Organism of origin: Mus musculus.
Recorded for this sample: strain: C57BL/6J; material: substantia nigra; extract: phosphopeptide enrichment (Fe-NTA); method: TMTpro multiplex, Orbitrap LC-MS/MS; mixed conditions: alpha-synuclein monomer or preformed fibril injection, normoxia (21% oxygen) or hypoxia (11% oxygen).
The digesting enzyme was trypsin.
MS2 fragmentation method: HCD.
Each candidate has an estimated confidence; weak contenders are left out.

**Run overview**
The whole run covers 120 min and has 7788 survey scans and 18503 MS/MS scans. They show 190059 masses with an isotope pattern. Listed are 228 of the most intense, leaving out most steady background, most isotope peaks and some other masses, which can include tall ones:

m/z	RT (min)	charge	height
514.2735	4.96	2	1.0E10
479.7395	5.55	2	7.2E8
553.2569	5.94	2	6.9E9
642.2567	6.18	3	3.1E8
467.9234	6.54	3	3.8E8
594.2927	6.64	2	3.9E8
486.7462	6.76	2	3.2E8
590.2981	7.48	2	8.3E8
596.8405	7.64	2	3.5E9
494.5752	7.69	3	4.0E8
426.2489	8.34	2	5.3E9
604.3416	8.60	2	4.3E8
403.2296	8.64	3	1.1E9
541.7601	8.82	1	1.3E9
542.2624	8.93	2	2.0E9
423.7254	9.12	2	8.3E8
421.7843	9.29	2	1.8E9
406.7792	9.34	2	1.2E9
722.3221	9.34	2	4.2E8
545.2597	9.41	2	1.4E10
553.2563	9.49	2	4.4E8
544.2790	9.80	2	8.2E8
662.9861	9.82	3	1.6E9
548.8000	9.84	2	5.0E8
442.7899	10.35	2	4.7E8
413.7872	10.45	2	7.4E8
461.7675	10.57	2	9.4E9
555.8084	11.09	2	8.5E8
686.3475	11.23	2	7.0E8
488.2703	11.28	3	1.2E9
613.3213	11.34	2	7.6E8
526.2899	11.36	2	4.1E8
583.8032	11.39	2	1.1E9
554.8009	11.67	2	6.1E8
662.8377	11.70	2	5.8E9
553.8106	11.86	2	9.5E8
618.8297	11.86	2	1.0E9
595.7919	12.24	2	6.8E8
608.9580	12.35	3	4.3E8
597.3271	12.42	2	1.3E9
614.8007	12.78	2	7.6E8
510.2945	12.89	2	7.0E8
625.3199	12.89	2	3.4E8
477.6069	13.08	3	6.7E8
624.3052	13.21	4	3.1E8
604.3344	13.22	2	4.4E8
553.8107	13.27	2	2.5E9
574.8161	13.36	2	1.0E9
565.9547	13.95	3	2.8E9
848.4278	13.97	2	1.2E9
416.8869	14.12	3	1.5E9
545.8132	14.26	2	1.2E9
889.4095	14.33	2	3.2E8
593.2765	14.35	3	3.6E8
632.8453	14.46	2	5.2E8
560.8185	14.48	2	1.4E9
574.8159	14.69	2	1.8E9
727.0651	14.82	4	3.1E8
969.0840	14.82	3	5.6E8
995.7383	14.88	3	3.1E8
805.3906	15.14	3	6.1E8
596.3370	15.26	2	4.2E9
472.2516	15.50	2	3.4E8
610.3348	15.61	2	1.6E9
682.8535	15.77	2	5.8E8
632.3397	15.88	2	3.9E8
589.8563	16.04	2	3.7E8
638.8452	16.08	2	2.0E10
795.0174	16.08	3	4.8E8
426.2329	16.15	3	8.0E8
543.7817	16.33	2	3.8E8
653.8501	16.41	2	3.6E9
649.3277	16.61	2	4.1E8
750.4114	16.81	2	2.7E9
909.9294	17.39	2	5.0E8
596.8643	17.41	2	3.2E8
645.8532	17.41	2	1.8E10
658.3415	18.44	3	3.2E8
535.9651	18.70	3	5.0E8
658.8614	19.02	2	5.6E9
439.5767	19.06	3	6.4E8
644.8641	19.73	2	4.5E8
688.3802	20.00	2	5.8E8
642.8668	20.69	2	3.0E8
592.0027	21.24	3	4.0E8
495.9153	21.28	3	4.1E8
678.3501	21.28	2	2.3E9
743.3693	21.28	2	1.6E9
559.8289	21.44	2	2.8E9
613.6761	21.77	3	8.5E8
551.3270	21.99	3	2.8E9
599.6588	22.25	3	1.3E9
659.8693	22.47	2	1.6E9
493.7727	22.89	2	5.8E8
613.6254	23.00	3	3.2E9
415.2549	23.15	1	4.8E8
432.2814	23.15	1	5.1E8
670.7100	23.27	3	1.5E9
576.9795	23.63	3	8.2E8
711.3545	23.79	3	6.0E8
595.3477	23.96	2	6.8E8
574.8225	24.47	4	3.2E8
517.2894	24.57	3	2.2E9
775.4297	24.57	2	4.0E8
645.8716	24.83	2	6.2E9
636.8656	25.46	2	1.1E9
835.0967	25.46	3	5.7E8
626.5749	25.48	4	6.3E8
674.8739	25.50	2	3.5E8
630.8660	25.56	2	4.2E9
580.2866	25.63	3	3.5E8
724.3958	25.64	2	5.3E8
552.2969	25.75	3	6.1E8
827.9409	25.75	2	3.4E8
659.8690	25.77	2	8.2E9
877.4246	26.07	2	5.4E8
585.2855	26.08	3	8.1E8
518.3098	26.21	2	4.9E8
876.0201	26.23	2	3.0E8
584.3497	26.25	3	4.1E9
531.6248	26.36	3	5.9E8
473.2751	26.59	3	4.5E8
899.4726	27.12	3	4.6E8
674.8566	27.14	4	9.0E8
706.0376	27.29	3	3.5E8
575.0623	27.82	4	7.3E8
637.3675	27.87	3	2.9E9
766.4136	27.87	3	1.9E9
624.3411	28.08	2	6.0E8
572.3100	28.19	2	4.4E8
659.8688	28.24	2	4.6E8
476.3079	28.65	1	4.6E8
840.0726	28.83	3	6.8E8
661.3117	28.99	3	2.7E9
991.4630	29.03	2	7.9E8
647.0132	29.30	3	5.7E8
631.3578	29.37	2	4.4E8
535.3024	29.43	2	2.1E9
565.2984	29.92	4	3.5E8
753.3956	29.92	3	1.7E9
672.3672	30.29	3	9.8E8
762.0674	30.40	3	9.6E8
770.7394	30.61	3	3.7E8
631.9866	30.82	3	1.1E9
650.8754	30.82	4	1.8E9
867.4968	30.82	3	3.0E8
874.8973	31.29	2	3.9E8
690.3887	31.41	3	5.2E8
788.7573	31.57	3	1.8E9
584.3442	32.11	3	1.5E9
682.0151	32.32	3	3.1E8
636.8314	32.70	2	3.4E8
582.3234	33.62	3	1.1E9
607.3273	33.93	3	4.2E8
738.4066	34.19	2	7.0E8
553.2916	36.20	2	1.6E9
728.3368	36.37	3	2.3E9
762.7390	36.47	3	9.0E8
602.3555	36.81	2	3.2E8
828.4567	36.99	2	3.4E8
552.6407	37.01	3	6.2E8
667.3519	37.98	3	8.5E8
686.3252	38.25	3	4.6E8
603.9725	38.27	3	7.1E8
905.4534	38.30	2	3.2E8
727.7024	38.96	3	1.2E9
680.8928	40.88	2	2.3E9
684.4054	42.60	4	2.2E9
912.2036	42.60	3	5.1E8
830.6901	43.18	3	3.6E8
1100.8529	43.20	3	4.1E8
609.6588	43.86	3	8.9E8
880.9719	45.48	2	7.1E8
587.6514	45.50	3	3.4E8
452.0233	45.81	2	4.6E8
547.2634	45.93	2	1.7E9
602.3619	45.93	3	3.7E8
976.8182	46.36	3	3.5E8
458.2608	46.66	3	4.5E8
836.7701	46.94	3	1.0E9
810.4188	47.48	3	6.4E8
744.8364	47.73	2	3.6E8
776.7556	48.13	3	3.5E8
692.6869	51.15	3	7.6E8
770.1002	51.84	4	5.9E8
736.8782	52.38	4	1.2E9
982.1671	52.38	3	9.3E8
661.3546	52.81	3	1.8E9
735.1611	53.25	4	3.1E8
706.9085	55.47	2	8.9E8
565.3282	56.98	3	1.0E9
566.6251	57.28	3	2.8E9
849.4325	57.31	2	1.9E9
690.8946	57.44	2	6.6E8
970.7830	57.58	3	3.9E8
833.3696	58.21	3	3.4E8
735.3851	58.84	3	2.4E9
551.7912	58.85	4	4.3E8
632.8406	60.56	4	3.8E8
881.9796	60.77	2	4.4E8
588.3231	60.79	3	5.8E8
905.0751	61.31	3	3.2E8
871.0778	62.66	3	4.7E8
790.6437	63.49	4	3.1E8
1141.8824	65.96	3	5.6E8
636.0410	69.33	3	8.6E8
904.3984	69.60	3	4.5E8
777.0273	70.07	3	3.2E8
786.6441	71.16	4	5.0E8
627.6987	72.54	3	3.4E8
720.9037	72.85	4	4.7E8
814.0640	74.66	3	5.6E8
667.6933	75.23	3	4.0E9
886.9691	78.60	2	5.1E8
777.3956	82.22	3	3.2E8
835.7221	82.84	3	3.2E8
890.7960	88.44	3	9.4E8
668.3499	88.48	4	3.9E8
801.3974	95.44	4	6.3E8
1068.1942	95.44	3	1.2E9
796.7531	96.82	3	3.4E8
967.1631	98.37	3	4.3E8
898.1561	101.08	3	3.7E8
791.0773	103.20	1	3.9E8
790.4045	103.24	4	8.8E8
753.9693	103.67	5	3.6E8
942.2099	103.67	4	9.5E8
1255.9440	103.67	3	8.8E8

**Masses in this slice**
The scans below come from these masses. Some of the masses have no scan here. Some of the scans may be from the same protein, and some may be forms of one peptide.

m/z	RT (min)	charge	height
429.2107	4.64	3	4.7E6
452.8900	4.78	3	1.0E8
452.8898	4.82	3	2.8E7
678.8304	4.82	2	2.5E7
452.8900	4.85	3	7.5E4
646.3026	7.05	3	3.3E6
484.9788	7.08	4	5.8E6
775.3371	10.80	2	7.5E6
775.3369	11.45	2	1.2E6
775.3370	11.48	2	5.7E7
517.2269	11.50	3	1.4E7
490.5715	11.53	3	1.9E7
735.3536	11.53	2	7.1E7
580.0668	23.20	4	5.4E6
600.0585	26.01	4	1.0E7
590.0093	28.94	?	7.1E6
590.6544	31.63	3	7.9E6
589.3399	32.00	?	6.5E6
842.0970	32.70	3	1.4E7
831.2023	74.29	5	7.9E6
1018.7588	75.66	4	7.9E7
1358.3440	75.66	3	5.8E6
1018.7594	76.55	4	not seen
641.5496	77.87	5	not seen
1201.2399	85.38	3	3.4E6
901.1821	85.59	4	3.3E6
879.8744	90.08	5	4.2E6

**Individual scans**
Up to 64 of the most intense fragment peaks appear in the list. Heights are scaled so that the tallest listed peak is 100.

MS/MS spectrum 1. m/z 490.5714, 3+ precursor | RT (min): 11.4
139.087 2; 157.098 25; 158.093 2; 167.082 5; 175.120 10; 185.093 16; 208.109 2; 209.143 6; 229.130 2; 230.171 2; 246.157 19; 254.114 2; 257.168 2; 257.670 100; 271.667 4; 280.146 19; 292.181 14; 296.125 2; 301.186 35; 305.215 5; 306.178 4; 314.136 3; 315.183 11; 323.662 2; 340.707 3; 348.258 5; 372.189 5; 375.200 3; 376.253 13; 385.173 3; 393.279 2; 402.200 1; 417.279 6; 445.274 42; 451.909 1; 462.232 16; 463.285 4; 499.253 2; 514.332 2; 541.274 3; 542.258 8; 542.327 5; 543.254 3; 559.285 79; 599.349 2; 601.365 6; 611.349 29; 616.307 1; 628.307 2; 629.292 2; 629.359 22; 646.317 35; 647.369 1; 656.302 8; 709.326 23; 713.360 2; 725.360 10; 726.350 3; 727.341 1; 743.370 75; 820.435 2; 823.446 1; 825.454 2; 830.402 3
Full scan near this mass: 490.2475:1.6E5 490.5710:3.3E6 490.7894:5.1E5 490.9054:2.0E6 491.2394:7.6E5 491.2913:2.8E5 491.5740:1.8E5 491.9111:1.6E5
Top hit: [+304.2071]-AS[+79.9663]PSPSPSEAR
Certainty: very strong
Other candidates: none in contention
Assignments: 157.098 int(PS-CO), 158.093 y1-NH3, 167.082 int(PS-H2O), 175.120 y1, 185.093 int(PS), 229.130 y2-NH3, 246.157 y2, 280.146 y5++, 296.125 int(PSE-H2O), 305.215 cleaved tag, 314.136 int(PSE), 323.662 y6++, 348.258 a1, 372.189 y7++, 375.200 y3, 376.253 b1, 385.173 int(PSEA), 445.274 b2-H3PO4, 462.232 y4, 541.274 y5-H2O, 542.258 y5-NH3, 542.327 b3-H3PO4, 543.254 b2, 559.285 y5, 628.307 y6-H2O, 629.292 y6-NH3, 629.359 b4-H3PO4, 646.317 y6, 709.326 b4-H2O, 725.360 y7-H2O, 726.350 y7-NH3, 727.341 b4, 743.370 y7, 830.402 y8

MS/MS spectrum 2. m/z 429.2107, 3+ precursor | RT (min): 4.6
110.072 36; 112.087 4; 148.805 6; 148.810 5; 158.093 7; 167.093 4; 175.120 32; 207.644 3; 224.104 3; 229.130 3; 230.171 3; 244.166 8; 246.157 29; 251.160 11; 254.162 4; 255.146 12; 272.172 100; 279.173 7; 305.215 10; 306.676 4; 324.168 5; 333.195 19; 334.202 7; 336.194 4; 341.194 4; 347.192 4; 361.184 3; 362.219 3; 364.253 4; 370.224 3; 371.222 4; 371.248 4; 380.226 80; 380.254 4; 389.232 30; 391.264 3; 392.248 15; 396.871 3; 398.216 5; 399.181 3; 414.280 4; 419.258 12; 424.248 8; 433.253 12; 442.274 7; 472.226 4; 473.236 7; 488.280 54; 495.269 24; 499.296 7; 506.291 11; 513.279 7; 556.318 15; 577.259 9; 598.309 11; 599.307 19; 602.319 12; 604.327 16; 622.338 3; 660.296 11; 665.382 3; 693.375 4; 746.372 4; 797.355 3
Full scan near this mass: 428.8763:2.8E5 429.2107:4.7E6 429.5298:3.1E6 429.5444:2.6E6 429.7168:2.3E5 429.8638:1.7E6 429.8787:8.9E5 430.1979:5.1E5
Top hit: [+304.2071]-HGGHPGS[+79.9663]PR
Certainty: very strong
Other candidates: none in contention
Assignments: 110.072 Imm-H, 112.087 Imm-R-NH3, 158.093 y1-NH3, 175.120 y1, 254.162 y2-H2O, 255.146 y2-NH3, 272.172 y2, 305.215 cleaved tag, 341.194 y3-H3PO4, 347.192 b4++, 398.216 y4-H3PO4, 414.280 a1, 442.274 b1, 495.269 y5-H3PO4, 499.296 b2, 556.318 b3, 665.382 a4, 693.375 b4, 746.372 y8-H3PO4

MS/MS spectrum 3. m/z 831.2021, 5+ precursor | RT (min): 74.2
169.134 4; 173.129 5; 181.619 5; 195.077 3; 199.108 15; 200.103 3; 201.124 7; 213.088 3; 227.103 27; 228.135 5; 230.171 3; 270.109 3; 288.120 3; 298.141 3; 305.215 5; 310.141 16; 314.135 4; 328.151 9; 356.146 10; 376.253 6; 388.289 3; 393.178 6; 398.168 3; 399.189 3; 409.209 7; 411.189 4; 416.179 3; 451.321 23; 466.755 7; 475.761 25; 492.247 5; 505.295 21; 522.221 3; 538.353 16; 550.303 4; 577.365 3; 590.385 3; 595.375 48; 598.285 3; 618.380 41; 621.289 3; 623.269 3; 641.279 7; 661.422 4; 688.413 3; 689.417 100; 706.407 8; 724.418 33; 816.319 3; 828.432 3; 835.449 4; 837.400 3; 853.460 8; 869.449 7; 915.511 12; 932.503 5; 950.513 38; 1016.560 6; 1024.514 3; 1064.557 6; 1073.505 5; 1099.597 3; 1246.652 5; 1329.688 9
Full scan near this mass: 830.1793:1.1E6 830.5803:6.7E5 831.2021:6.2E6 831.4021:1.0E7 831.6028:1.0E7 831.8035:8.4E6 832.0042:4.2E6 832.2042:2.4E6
Top hit: [+304.2071]-AELAPETTET[+79.9663]PVET[+79.9663]PETVQATDLSLNPEEGSK[+304.2071]
Certainty: very weak
Other candidates: [+304.2071]-AELAPETTET[+79.9663]PVETPETVQATDLS[+79.9663]LNPEEGSK[+304.2071] (very weak); [+304.2071]-AELAPETT[+79.9663]ETPVETPETVQATDLS[+79.9663]LNPEEGSK[+304.2071] (very weak); [+304.2071]-AELAPETTETPVET[+79.9663]PETVQATDLS[+79.9663]LNPEEGSK[+304.2071] (very weak)
Localization is not certain.
Assignments, assuming the first: 173.129 int(TV-CO), 199.108 int(PE-CO), 200.103 int(QA), 201.124 int(TV), 227.103 int(PE), 228.135 int(VQ), 270.109 int(ATD-H2O), 288.120 int(ATD), 298.141 int(APE), 305.215 cleaved tag, 310.141 int(PET-H2O), 328.151 int(PET), 356.146 int(PEE), 376.253 b1, 399.189 int(APET), 416.179 int(QATD), 451.321 y1, 466.755 y6-H2O++, 475.761 y6++, 505.295 b2, 538.353 y2, 577.365 y3-H2O, 590.385 a3, 595.375 y3, 618.380 b3, 661.422 a4, 689.417 b4, 706.407 y4-H2O, 724.418 y4, 835.449 y5-H2O, 853.460 y5, 915.511 b6, 932.503 y6-H2O, 950.513 y6, 1016.560 b7, 1064.557 y7, 1099.597 b8-H2O, 1246.652 b9, 1329.688 b10-H3PO4

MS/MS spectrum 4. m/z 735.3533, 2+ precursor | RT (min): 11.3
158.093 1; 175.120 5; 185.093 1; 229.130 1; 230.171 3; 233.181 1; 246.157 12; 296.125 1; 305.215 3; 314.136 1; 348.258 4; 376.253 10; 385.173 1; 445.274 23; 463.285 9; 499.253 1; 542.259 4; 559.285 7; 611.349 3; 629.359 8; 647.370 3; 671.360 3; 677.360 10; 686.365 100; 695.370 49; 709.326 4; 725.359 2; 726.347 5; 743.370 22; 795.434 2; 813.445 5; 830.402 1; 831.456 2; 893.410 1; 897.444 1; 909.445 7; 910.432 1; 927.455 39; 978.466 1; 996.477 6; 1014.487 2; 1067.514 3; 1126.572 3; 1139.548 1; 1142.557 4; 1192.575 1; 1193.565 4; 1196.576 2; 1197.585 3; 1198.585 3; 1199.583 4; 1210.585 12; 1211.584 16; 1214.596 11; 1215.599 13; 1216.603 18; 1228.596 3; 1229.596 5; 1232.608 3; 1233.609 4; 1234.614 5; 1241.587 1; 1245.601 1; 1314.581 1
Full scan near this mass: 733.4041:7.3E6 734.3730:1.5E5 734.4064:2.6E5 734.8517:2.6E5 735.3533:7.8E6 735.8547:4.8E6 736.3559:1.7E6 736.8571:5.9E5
The same neutral mass as scan 1, in a different charge state and at about the same time. Recurring here: scan 1's b1, y1, y2, y5, y7 and y8.
Top hit: [+304.2071]-AS[+79.9663]PSPSPSEAR
Certainty: very strong
Other candidates: none in contention
Assignments: 158.093 y1-NH3, 175.120 y1, 185.093 int(PS), 229.130 y2-NH3, 246.157 y2, 296.125 int(PSE-H2O), 305.215 cleaved tag, 314.136 int(PSE), 348.258 a1, 376.253 b1, 385.173 int(PSEA), 445.274 b2-H3PO4, 542.259 y5-NH3, 559.285 y5, 629.359 b4-H3PO4, 686.365 parent-H3PO4++, 709.326 b4-H2O, 725.359 y7-H2O, 726.347 parent-H2O++, 743.370 y7, 813.445 b6-H3PO4, 830.402 y8, 893.410 b6-H2O, 909.445 y9-H2O, 910.432 y9-NH3, 927.455 y9, 996.477 y10-H3PO4, 1126.572 b9-H3PO4

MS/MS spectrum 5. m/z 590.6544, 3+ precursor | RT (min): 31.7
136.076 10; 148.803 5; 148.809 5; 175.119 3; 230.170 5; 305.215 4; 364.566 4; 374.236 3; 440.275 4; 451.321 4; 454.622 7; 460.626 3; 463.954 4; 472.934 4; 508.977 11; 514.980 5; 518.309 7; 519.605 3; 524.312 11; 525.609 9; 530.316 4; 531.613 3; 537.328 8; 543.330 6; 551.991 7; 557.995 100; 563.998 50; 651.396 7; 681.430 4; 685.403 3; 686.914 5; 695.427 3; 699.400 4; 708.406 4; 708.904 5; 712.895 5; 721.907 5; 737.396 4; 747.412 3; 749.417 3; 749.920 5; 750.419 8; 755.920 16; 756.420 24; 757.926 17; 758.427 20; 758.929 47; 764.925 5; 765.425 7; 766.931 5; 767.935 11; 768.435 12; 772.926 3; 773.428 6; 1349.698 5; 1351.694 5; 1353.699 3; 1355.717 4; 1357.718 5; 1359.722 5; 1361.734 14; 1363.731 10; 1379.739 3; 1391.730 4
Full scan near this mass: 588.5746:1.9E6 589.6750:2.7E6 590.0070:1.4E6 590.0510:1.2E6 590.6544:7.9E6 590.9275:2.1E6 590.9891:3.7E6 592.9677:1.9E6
Top hit: [+304.2071]-S[+79.9663]K[+304.2071]ERLNAYT
Certainty: weak
Other candidates: none in contention
Assignments: 136.076 Imm-Y, 305.215 cleaved tag, 557.995 parent-H3PO4+++, 695.427 b7-H3PO4++, 708.904 b6++, 737.396 y6

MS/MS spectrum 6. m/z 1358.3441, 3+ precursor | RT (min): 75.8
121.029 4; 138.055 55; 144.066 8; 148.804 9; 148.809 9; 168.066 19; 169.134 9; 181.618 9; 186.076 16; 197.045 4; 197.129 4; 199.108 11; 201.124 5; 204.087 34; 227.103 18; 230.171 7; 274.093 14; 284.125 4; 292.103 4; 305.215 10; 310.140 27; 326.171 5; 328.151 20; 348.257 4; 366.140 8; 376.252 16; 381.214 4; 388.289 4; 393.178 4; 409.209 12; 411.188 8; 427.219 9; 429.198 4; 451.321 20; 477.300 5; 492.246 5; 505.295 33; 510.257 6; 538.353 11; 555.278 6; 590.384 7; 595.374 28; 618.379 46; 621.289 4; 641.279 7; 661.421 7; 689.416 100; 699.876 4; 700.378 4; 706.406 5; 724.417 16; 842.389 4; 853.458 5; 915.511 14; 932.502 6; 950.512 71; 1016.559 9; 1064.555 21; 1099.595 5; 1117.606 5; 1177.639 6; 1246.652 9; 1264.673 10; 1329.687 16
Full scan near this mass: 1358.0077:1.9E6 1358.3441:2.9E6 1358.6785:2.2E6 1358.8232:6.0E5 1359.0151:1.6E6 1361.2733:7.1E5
Top hit: [+304.2071]-AELAPETTET[+79.9663]PVETPETVQATDLSLNPEEGSK[+304.2071] picked at isotope +1
Certainty: moderate
Other candidates: [+304.2071]-AELAPETTETPVET[+79.9663]PETVQATDLSLNPEEGSK[+304.2071] picked at isotope +1 (very weak); [+304.2071]-AELAPETTETPVETPETVQAT[+79.9663]DLSLNPEEGSK[+304.2071] picked at isotope +1 (very weak)
Localization is not certain.
Assignments, assuming the first: 169.134 int(PV-CO), 197.129 int(PV), 199.108 int(TP), 201.124 int(TV), 227.103 int(PE), 305.215 cleaved tag, 310.140 int(PET-H2O), 326.171 int(PVE), 328.151 int(PET), 348.257 a1, 376.252 b1, 427.219 int(PVET), 429.198 int(PETT), 451.321 y1, 477.300 a2, 505.295 b2, 538.353 y2, 555.278 int(PETVQ), 590.384 a3, 595.374 y3, 618.379 b3, 661.421 a4, 689.416 b4, 706.406 y4-H2O, 724.417 y4, 853.458 y5, 915.511 b6, 932.502 y6-H2O, 950.512 y6, 1016.559 b7, 1064.555 y7, 1099.595 b8-H2O, 1117.606 b8, 1177.639 y8, 1246.652 b9, 1264.673 y9, 1329.687 b10-H3PO4

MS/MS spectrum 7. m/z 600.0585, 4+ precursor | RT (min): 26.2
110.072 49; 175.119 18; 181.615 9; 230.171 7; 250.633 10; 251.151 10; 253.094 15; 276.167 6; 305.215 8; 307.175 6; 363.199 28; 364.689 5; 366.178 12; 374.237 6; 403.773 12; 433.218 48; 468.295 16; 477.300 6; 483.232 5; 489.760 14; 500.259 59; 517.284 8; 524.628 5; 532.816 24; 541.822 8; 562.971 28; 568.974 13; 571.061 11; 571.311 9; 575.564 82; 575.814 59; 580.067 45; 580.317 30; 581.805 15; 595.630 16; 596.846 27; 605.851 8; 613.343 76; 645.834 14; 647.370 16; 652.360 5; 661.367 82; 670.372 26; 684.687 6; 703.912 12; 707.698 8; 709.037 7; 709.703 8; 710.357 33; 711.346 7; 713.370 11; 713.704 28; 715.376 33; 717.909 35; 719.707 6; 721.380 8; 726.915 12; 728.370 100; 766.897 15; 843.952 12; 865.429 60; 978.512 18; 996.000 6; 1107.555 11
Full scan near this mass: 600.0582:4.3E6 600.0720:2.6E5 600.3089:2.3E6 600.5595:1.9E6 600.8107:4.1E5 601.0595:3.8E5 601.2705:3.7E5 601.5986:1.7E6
Top hit: [+304.2071]-S[+79.9663]K[+304.2071]EEQELHDIHSTR
Certainty: very strong
Other candidates: none in contention
Assignments: 110.072 Imm-H, 175.119 y1, 250.633 y4++, 251.151 int(LH), 253.094 int(HD), 276.167 y2, 305.215 cleaved tag, 307.175 y5++, 363.199 y3, 364.689 y6++, 366.178 int(LHD), 403.773 b2-H3PO4++, 433.218 y7++, 468.295 b3-H3PO4++, 483.232 y4-NH3, 489.760 y8++, 500.259 y4, 517.284 b3++, 532.816 b4-H3PO4++, 575.564 parent-H3PO4++++, 575.814 parent-H3PO4++++ isotope, 581.805 b4++, 595.630 b9+++, 596.846 b5-H3PO4++, 613.343 y5, 645.834 b5++, 661.367 b6-H3PO4++, 710.357 b6++, 711.346 y6-NH3, 717.909 b7-H3PO4++, 728.370 y6, 766.897 b7++, 843.952 b9-H3PO4++, 865.429 y7, 978.512 y8, 1107.555 y9

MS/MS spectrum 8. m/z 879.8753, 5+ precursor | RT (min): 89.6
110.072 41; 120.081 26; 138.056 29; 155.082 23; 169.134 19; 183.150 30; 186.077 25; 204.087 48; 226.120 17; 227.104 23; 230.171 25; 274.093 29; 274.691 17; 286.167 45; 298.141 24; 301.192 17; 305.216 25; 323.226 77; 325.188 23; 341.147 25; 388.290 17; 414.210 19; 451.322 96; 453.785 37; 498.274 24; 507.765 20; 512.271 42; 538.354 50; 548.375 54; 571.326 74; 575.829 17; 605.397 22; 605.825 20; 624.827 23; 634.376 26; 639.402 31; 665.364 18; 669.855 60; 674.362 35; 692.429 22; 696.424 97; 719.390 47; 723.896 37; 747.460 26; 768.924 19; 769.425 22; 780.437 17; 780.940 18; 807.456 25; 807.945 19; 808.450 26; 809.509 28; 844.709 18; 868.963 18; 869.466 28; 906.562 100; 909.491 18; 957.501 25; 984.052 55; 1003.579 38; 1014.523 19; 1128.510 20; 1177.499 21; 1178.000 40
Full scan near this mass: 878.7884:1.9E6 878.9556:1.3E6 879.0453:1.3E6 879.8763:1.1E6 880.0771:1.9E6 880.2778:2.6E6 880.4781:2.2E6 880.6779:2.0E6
Top hit: [+304.2071]-HSEEGLGPVQVVAEIPDQPEALQPGPGITAAPVDSGPK[+304.2071]
Certainty: strong
Other candidates: none in contention
Assignments: 110.072 Imm-H, 274.691 y2++, 298.141 int(PEA), 305.216 cleaved tag, 325.188 int(PVQ), 341.147 int(PDQ), 451.322 y1, 507.765 b7++, 548.375 y2, 605.397 y3, 605.825 b9++, 669.855 b10++, 692.429 y4, 719.390 b11++, 768.924 b12++, 769.425 b12++ isotope, 807.456 y5, 868.963 b14++, 869.466 b14++ isotope, 957.501 b6, 1003.579 y7, 1014.523 b7

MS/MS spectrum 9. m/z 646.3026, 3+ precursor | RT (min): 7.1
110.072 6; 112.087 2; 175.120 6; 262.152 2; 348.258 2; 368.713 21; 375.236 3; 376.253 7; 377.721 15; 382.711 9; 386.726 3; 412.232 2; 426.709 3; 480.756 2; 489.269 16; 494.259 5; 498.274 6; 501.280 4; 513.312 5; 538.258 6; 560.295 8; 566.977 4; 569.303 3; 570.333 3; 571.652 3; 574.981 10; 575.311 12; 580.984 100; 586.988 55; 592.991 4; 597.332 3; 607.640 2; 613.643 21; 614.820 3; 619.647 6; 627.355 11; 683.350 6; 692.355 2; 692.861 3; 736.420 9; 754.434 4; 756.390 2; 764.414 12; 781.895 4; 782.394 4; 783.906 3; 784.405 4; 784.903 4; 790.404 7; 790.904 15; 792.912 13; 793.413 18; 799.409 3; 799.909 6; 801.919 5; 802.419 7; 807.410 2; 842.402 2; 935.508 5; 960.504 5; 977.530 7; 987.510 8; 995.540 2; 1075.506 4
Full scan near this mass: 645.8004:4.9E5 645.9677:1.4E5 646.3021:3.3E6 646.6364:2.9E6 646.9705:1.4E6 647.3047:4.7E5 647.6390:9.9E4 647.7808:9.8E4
Top hit: [+304.2071]-AHGGHPGS[+79.9663]PRGS[+79.9663]LSR
Certainty: strong
Other candidates: none in contention
Assignments: 110.072 Imm-H, 112.087 Imm-R-NH3, 175.120 y1, 262.152 y2, 348.258 a1, 375.236 y3, 376.253 b1, 377.721 y7-H3PO4++, 382.711 b5++, 426.709 y7++, 494.259 b8-H3PO4++, 501.280 y5-H3PO4, 513.312 b2, 538.258 y10-H3PO4++, 570.333 b3, 613.643 parent-H3PO4+++, 627.355 b4, 736.420 a5, 754.434 y7-H3PO4, 764.414 b5, 987.510 b8-H3PO4, 1075.506 y10-H3PO4

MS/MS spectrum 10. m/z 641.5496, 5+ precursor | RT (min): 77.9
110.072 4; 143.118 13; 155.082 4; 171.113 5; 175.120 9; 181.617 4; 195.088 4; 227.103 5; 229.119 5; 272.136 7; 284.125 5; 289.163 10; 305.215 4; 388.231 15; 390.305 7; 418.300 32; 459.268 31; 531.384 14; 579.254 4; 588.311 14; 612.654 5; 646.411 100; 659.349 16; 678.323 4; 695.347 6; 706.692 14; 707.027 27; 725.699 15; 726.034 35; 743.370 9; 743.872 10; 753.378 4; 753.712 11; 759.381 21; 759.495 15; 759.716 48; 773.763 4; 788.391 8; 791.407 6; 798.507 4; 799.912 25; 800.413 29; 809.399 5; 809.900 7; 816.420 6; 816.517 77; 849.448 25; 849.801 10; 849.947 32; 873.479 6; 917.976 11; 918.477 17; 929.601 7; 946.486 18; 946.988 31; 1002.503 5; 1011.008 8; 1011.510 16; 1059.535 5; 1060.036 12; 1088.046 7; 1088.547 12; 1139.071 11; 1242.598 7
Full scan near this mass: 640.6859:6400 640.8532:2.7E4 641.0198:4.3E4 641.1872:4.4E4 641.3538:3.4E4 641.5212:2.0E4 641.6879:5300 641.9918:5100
Top hit: no confident match

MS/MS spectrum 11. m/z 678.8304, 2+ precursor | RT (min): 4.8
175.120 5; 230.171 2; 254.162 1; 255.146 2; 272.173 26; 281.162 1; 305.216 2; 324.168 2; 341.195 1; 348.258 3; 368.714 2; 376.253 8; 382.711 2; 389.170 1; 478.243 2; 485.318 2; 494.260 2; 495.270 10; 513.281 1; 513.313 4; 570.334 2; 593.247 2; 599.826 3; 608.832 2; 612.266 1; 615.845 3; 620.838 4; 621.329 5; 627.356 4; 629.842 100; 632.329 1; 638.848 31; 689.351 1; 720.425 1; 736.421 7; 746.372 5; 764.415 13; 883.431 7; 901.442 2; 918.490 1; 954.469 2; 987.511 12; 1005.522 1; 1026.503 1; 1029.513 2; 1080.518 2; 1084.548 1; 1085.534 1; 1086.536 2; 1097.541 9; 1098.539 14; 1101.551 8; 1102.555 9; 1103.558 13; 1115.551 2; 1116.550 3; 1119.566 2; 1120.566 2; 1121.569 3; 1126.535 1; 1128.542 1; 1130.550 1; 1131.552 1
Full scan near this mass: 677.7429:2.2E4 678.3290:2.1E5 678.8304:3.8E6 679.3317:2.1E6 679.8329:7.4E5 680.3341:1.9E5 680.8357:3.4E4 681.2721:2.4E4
Relative to scan 2, this peptide measures about 71.04 Da heavier. Recurring here: scan 2's y1 and y2. Moved by the same mass, divided by the ion's charge: that scan's b1 to 513.313 (b2 here), b2 to 570.334 (b3 here), b3 to 627.356 (b4 here), b4 to 764.415 (b5 here), b4++ to 382.711 (b5++ here).
Top hit: [+304.2071]-AHGGHPGS[+79.9663]PR
Certainty: very strong
Other candidates: none in contention
Assignments: 175.120 y1, 254.162 y2-H2O, 255.146 y2-NH3, 272.173 y2, 305.216 cleaved tag, 341.195 y3-H3PO4, 348.258 a1, 376.253 b1, 382.711 b5++, 389.170 int(HGGH), 485.318 a2, 494.260 b8-H3PO4++, 495.270 y5-H3PO4, 513.313 b2, 570.334 b3, 593.247 y5, 627.356 b4, 629.842 parent-H3PO4++, 632.329 y6-H3PO4, 689.351 y7-H3PO4, 736.421 a5, 746.372 y8-H3PO4, 764.415 b5, 883.431 y9-H3PO4, 918.490 b7, 987.511 b8-H3PO4

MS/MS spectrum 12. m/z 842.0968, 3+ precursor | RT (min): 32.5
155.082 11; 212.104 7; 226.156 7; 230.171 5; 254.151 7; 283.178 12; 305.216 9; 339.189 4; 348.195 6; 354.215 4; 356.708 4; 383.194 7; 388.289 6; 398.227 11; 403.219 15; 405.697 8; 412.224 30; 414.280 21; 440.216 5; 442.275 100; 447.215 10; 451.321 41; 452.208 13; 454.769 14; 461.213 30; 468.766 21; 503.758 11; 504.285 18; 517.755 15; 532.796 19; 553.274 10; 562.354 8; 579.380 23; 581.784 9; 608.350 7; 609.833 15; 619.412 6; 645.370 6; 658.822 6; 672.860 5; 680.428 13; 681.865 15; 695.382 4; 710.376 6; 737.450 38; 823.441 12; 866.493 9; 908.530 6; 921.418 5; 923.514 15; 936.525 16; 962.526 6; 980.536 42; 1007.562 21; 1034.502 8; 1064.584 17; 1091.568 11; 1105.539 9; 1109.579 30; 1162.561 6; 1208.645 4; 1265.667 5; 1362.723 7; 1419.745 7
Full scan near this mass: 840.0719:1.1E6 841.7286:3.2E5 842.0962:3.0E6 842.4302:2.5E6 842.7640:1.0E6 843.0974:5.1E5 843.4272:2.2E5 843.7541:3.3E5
Top hit: [+304.2071]-HPS[+79.9663]SQLAGPGVEGGEGTQK[+304.2071]
Certainty: moderate
Other candidates: [+304.2071]-HPSS[+79.9663]QLAGPGVEGGEGTQK[+304.2071] (very weak)
Localization is not certain.
Assignments, assuming the first: 155.082 int(GP), 212.104 int(GPG), 254.151 int(PGV), 305.216 cleaved tag, 348.195 b4-H3PO4++, 383.194 int(PGVE), 412.224 b5-H3PO4++, 414.280 a1, 440.216 int(PGVEG), 442.275 b1, 451.321 y1, 452.208 b5-H2O++, 461.213 b5++, 468.766 b6-H3PO4++, 504.285 b7-H3PO4++, 517.755 b6++, 532.796 b8-H3PO4++, 553.274 b7++, 562.354 y2-NH3, 579.380 y2, 581.784 b8++, 608.350 b3-H3PO4, 609.833 b10-H3PO4++, 658.822 b10++, 672.860 y11-H2O++, 680.428 y3, 681.865 y11++, 695.382 b4-H3PO4, 710.376 y12++, 737.450 y4, 823.441 b5-H3PO4, 866.493 y5, 921.418 b5, 923.514 y6, 936.525 b6-H3PO4, 962.526 y7-H2O, 980.536 y7, 1007.562 b7-H3PO4, 1034.502 b6, 1064.584 b8-H3PO4, 1091.568 y8-H2O, 1105.539 b7, 1109.579 y8, 1162.561 b8, 1208.645 y9, 1265.667 y10, 1362.723 y11, 1419.745 y12

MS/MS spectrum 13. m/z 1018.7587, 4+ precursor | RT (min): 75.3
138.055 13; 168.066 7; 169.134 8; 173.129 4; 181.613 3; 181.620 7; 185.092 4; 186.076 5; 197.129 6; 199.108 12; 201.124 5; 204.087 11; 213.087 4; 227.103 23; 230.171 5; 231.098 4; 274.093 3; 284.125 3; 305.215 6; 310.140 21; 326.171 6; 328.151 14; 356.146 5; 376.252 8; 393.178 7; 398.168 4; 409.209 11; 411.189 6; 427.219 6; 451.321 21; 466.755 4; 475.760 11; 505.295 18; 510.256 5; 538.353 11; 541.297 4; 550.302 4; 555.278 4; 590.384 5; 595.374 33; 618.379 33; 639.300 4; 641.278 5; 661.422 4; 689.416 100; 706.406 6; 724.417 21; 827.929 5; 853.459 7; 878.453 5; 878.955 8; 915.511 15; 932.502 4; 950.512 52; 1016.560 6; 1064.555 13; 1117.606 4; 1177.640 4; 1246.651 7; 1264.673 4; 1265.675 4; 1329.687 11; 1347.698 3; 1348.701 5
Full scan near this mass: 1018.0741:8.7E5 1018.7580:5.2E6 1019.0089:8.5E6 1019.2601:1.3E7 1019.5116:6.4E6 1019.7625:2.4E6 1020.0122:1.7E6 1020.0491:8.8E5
Top hit: [+304.2071]-AELAPETTET[+79.9663]PVETPETVQATDLSLNPEEGSK[+304.2071]
Certainty: weak
Other candidates: [+304.2071]-AELAPETTETPVET[+79.9663]PETVQATDLSLNPEEGSK[+304.2071] (weak)
Localization is not certain.
Assignments, assuming the first: 169.134 int(PV-CO), 173.129 int(TV-CO), 197.129 int(PV), 199.108 int(TP), 201.124 int(TV), 213.087 int(ET-H2O), 227.103 int(PE), 231.098 int(ET), 305.215 cleaved tag, 310.140 int(PET-H2O), 326.171 int(PVE), 328.151 int(PET), 356.146 int(PEE), 376.252 b1, 427.219 int(PVET), 451.321 y1, 466.755 y6-H2O++, 475.760 y6++, 505.295 b2, 538.353 y2, 555.278 int(PETVQ), 590.384 a3, 595.374 y3, 618.379 b3, 661.422 a4, 689.416 b4, 706.406 y4-H2O, 724.417 y4, 853.459 y5, 915.511 b6, 932.502 y6-H2O, 950.512 y6, 1016.560 b7, 1064.555 y7, 1117.606 b8, 1177.640 y8, 1246.651 b9, 1264.673 y9, 1265.675 y9 isotope, 1329.687 b10-H3PO4

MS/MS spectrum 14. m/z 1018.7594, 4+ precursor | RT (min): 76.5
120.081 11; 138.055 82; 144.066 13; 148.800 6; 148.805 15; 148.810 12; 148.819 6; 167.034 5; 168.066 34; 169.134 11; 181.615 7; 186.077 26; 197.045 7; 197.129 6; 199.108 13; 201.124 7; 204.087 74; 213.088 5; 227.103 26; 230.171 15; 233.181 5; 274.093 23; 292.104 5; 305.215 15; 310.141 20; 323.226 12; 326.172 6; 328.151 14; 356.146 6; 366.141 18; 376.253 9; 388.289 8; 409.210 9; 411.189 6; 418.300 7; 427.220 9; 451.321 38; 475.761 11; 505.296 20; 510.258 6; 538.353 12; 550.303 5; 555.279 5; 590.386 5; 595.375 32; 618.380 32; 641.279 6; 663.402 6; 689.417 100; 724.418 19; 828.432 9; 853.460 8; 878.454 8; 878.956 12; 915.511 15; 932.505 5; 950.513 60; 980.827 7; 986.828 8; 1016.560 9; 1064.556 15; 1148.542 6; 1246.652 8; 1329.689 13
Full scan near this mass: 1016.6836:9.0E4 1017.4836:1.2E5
Top hit: [+304.2071]-AELAPETTET[+79.9663]PVETPETVQATDLSLNPEEGSK[+304.2071]
Certainty: weak
Other candidates: [+304.2071]-AELAPETTETPVET[+79.9663]PETVQATDLSLNPEEGSK[+304.2071] (very weak); [+304.2071]-AELAPETT[+79.9663]ETPVETPETVQATDLSLNPEEGSK[+304.2071] (very weak)
Localization is not certain.
Assignments, assuming the first: 305.215 cleaved tag, 310.141 int(PET-H2O), 326.172 int(PVE), 328.151 int(PET), 356.146 int(PEE), 376.253 b1, 427.220 int(PVET), 451.321 y1, 475.761 y6++, 505.296 b2, 538.353 y2, 555.279 int(PETVQ), 590.386 a3, 595.375 y3, 618.380 b3, 689.417 b4, 724.418 y4, 853.460 y5, 915.511 b6, 932.505 y6-H2O, 950.513 y6, 1016.560 b7, 1064.556 y7, 1246.652 b9, 1329.689 b10-H3PO4

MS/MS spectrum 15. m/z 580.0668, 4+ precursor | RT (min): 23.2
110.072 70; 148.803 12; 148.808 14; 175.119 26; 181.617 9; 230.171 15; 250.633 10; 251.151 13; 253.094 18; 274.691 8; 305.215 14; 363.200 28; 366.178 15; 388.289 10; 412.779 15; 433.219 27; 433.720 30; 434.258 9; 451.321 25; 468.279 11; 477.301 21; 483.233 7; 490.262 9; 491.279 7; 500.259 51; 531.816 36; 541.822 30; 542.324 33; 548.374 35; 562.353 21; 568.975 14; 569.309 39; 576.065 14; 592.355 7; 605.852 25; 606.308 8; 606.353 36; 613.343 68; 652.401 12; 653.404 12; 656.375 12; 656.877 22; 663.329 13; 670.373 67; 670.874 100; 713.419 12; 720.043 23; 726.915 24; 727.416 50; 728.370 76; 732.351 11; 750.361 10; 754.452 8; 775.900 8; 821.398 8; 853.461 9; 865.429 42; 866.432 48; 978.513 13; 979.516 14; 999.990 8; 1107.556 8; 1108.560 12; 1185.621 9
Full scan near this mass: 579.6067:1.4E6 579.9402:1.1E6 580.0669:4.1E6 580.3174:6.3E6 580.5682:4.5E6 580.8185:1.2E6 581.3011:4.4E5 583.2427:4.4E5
Relative to scan 7, the neutral mass is about 79.97 Da lighter. Recurring here: scan 7's y4, y4++, y5, y6, y7, y7++, y8 and y9. Shifted by that mass, divided by the ion's charge: that scan's b3++ to 477.301, b4++ to 541.822, b5++ to 605.852, b6++ to 670.373, b7++ to 726.915.
Top hit: [+304.2071]-SK[+304.2071]EEQELHDIHSTR
Certainty: very strong
Other candidates: none in contention
Assignments: 110.072 Imm-H, 175.119 y1, 250.633 y4++, 251.151 int(LH), 253.094 int(HD), 305.215 cleaved tag, 363.200 y3, 366.178 int(LHD), 412.779 b2++, 433.219 y7++, 477.301 b3++, 483.233 y4-NH3, 500.259 y4, 541.822 b4++, 542.324 b4++ isotope, 562.353 int(K[+304.2071]E), 568.975 b9+++, 605.852 b5++, 606.353 b5++ isotope, 613.343 y5, 670.373 b6++, 670.874 b6++ isotope, 726.915 b7++, 728.370 y6, 865.429 y7, 978.513 y8, 979.516 y8 isotope, 1107.556 y9

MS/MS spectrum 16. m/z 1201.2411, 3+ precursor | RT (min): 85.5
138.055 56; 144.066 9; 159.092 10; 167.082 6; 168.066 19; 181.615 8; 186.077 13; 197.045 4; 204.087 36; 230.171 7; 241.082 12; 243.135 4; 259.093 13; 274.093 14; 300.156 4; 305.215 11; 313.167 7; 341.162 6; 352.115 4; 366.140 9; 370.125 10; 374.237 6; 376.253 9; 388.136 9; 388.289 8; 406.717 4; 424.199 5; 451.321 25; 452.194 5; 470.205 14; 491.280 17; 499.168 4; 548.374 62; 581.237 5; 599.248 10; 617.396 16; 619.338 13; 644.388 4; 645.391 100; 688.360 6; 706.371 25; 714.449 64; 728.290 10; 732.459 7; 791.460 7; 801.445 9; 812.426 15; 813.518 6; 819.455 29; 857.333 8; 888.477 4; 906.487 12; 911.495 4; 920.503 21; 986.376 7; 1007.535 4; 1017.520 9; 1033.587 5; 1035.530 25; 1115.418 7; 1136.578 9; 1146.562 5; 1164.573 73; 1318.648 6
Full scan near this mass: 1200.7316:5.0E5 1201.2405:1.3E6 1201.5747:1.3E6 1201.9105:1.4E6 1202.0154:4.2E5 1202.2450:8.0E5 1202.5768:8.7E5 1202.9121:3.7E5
Top hit: [+304.2071]-ADQSISEEPGWEEEEEELEGIVPS[+79.9663]PK[+304.2071]
Certainty: very strong
Other candidates: none in contention
Assignments: 159.092 Imm-W, 241.082 int(EE-H2O), 243.135 int(EL), 259.093 int(EE), 300.156 int(LEG), 305.215 cleaved tag, 341.162 int(PGW), 370.125 int(EEE-H2O), 376.253 b1, 388.136 int(EEE), 406.717 y4++, 451.321 y1, 470.205 int(EPGW), 491.280 b2, 548.374 y2, 599.248 int(PGWEE), 617.396 y3-H3PO4, 619.338 b3, 688.360 b4-H2O, 706.371 b4, 714.449 y4-H3PO4, 728.290 int(PGWEEE), 791.460 a5, 801.445 b5-H2O, 812.426 y4, 813.518 y5-H3PO4, 819.455 b5, 888.477 b6-H2O, 906.487 b6, 911.495 y5, 1007.535 a7, 1017.520 b7-H2O, 1035.530 b7, 1136.578 a8, 1146.562 b8-H2O, 1164.573 b8, 1318.648 b10

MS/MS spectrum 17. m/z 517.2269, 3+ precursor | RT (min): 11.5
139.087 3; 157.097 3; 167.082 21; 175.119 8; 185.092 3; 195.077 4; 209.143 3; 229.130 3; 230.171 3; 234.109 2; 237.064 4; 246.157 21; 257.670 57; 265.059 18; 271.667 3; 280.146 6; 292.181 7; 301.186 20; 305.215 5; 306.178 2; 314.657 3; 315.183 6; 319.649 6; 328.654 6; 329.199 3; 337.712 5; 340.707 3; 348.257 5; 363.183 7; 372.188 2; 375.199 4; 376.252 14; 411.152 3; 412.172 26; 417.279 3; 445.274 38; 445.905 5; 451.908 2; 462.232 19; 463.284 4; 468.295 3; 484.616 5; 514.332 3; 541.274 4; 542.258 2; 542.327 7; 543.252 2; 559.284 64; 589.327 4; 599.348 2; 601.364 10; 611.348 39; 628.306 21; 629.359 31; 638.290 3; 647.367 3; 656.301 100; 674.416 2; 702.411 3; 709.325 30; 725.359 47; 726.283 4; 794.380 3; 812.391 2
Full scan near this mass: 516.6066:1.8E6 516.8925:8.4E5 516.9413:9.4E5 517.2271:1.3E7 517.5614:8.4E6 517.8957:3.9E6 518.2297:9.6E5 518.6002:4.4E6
Compared with scan 1, the neutral mass is about 79.97 Da heavier. The peaks in common include scan 1's b1, b2, y1, y2, y3, y4, y5 and y5++. Moved by the same mass, divided by the ion's charge: scan 1's y6 to 726.283, y7++ to 412.172.
Top hit: [+304.2071]-AS[+79.9663]PSPS[+79.9663]PSEAR
Certainty: very strong
Other candidates: none in contention
Assignments: 157.097 int(PS-CO), 167.082 int(PS-H2O), 175.119 y1, 185.092 int(PS), 229.130 y2-NH3, 237.064 int(S[+79.9663]P-CO), 246.157 y2, 265.059 int(S[+79.9663]P), 280.146 y5++, 305.215 cleaved tag, 314.657 y6-H3PO4++, 348.257 a1, 363.183 y7-H3PO4++, 375.199 y3, 376.252 b1, 412.172 y7++, 445.274 b2-H3PO4, 462.232 y4, 541.274 y5-H2O, 542.258 y5-NH3, 542.327 b3-H3PO4, 543.252 b2, 559.284 y5, 628.306 y6-H3PO4, 629.359 b4-H3PO4, 709.325 b4-H2O, 725.359 y7-H3PO4, 726.283 y6, 812.391 y8-H3PO4

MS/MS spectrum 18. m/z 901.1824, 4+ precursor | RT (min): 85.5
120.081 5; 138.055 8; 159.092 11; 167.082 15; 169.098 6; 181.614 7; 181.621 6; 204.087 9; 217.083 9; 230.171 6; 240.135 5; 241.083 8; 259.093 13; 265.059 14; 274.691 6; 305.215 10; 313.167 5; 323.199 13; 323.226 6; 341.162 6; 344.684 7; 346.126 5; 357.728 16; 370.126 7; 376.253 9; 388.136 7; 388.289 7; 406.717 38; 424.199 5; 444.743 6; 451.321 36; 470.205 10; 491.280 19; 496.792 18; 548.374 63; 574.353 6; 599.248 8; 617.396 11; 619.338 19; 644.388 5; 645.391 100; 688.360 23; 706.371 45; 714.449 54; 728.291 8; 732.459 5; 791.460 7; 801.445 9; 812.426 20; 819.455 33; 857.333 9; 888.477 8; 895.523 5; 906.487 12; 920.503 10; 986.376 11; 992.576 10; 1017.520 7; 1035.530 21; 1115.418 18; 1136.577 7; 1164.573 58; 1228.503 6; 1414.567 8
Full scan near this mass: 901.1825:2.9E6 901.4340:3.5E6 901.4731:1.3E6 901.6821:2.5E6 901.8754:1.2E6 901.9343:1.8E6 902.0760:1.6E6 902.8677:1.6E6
The same neutral mass as scan 16, at another charge and at about the same time. Recurring here: that scan's b5, b6, b7, b8, y1, y2, y4 and y4++.
Top hit: [+304.2071]-ADQSISEEPGWEEEEEELEGIVPS[+79.9663]PK[+304.2071]
Certainty: strong
Other candidates: none in contention
Assignments: 159.092 Imm-W, 217.083 int(SE), 241.083 int(EE-H2O), 259.093 int(EE), 265.059 int(PS[+79.9663]), 274.691 y2++, 305.215 cleaved tag, 341.162 int(PGW), 346.126 int(SEE), 357.728 y4-H3PO4++, 370.126 int(EEE-H2O), 376.253 b1, 388.136 int(EEE), 406.717 y4++, 451.321 y1, 470.205 int(EPGW), 491.280 b2, 548.374 y2, 599.248 int(PGWEE), 617.396 y3-H3PO4, 619.338 b3, 688.360 b4-H2O, 706.371 b4, 714.449 y4-H3PO4, 728.291 int(PGWEEE), 791.460 a5, 801.445 b5-H2O, 812.426 y4, 819.455 b5, 888.477 b6-H2O, 906.487 b6, 1017.520 b7-H2O, 1035.530 b7, 1136.577 a8, 1164.573 b8

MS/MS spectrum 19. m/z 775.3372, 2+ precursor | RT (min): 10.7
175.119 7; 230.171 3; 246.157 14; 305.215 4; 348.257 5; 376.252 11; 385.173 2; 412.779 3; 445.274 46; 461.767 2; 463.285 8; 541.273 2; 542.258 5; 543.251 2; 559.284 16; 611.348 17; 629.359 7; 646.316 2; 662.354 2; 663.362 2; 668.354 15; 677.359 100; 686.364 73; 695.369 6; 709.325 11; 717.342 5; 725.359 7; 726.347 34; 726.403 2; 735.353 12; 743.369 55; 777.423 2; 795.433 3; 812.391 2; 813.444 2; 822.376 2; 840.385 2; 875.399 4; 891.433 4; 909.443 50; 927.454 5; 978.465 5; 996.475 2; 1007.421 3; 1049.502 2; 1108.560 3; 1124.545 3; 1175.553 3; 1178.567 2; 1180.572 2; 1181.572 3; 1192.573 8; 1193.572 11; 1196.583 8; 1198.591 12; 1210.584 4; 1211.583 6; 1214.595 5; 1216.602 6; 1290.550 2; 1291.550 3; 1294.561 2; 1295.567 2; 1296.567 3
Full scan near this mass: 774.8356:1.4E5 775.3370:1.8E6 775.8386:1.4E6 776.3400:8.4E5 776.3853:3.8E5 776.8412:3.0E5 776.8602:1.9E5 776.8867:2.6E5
Same neutral mass as scan 17, in a different charge state. A modification may sit on another residue here, which would move the fragments between the two sites. The peaks in common include that scan's b1, b2, y1, y2 and y5.
Top hit: [+304.2071]-AS[+79.9663]PS[+79.9663]PSPSEAR
Certainty: very strong
Other candidates: none in contention
Assignments: 175.119 y1, 246.157 y2, 305.215 cleaved tag, 348.257 a1, 376.252 b1, 385.173 int(PSEA), 445.274 b2-H3PO4, 541.273 y5-H2O, 542.258 y5-NH3, 543.251 b2, 559.284 y5, 646.316 y6, 709.325 b4-H3PO4, 725.359 y7-H2O, 726.347 parent-H3PO4++, 743.369 y7, 812.391 y8-H3PO4, 909.443 y9-H3PO4, 1007.421 y9

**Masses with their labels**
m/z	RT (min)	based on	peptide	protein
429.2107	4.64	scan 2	[+304.2071]-HGGHPGS[+79.9663]PR	Prrt2
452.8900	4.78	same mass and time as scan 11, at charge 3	[+304.2071]-AHGGHPGS[+79.9663]PR	Prrt2
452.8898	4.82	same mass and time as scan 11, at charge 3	[+304.2071]-AHGGHPGS[+79.9663]PR	Prrt2
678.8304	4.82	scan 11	[+304.2071]-AHGGHPGS[+79.9663]PR	Prrt2
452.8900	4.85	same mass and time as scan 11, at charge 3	[+304.2071]-AHGGHPGS[+79.9663]PR	Prrt2
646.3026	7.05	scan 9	[+304.2071]-AHGGHPGS[+79.9663]PRGS[+79.9663]LSR	Prrt2
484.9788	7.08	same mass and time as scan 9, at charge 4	[+304.2071]-AHGGHPGS[+79.9663]PRGS[+79.9663]LSR	Prrt2
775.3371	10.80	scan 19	[+304.2071]-AS[+79.9663]PS[+79.9663]PSPSEAR	Prrt2
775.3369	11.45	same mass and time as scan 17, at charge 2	[+304.2071]-AS[+79.9663]PSPS[+79.9663]PSEAR	Prrt2
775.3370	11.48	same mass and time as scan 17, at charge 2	[+304.2071]-AS[+79.9663]PSPS[+79.9663]PSEAR	Prrt2
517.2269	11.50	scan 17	[+304.2071]-AS[+79.9663]PSPS[+79.9663]PSEAR	Prrt2
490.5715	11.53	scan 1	[+304.2071]-AS[+79.9663]PSPSPSEAR	Prrt2
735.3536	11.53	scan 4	[+304.2071]-AS[+79.9663]PSPSPSEAR	Prrt2
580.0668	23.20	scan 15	[+304.2071]-SK[+304.2071]EEQELHDIHSTR	Gpm6a
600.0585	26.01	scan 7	[+304.2071]-S[+79.9663]K[+304.2071]EEQELHDIHSTR	Gpm6a
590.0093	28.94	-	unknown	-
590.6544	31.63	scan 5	[+304.2071]-S[+79.9663]K[+304.2071]ERLNAYT (uncertain)	Gpm6a, if the peptide is right
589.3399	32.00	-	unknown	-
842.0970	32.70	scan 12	[+304.2071]-HPS[+79.9663]SQLAGPGVEGGEGTQK[+304.2071] (site uncertain)	Prrt2
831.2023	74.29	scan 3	[+304.2071]-AELAPETTET[+79.9663]PVET[+79.9663]PETVQATDLSLNPEEGSK[+304.2071] (only a guess)	Prrt2, if the peptide is right
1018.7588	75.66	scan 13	[+304.2071]-AELAPETTET[+79.9663]PVETPETVQATDLSLNPEEGSK[+304.2071] (site uncertain)	Prrt2
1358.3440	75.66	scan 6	[+304.2071]-AELAPETTET[+79.9663]PVETPETVQATDLSLNPEEGSK[+304.2071] picked at isotope +1 (site uncertain)	Prrt2
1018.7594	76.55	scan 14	[+304.2071]-AELAPETTET[+79.9663]PVETPETVQATDLSLNPEEGSK[+304.2071] (site uncertain)	Prrt2
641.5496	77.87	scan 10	unknown	-
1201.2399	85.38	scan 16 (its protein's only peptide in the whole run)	[+304.2071]-ADQSISEEPGWEEEEEELEGIVPS[+79.9663]PK[+304.2071]	Bsdc1 (rests on one peptide)
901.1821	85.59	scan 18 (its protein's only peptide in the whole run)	[+304.2071]-ADQSISEEPGWEEEEEELEGIVPS[+79.9663]PK[+304.2071]	Bsdc1 (rests on one peptide)
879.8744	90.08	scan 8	[+304.2071]-HSEEGLGPVQVVAEIPDQPEALQPGPGITAAPVDSGPK[+304.2071]	Prrt2

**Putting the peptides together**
- Scans 1, 2, 4, 6, 8, 9, 11, 12, 13, 14, 17 and 19: 7 peptides of Proline-rich transmembrane protein 2 (Prrt2, E9PUL5). These scans cover residues 27-107 and 237-270 of its 346 residues. Scan 3 may belong here too.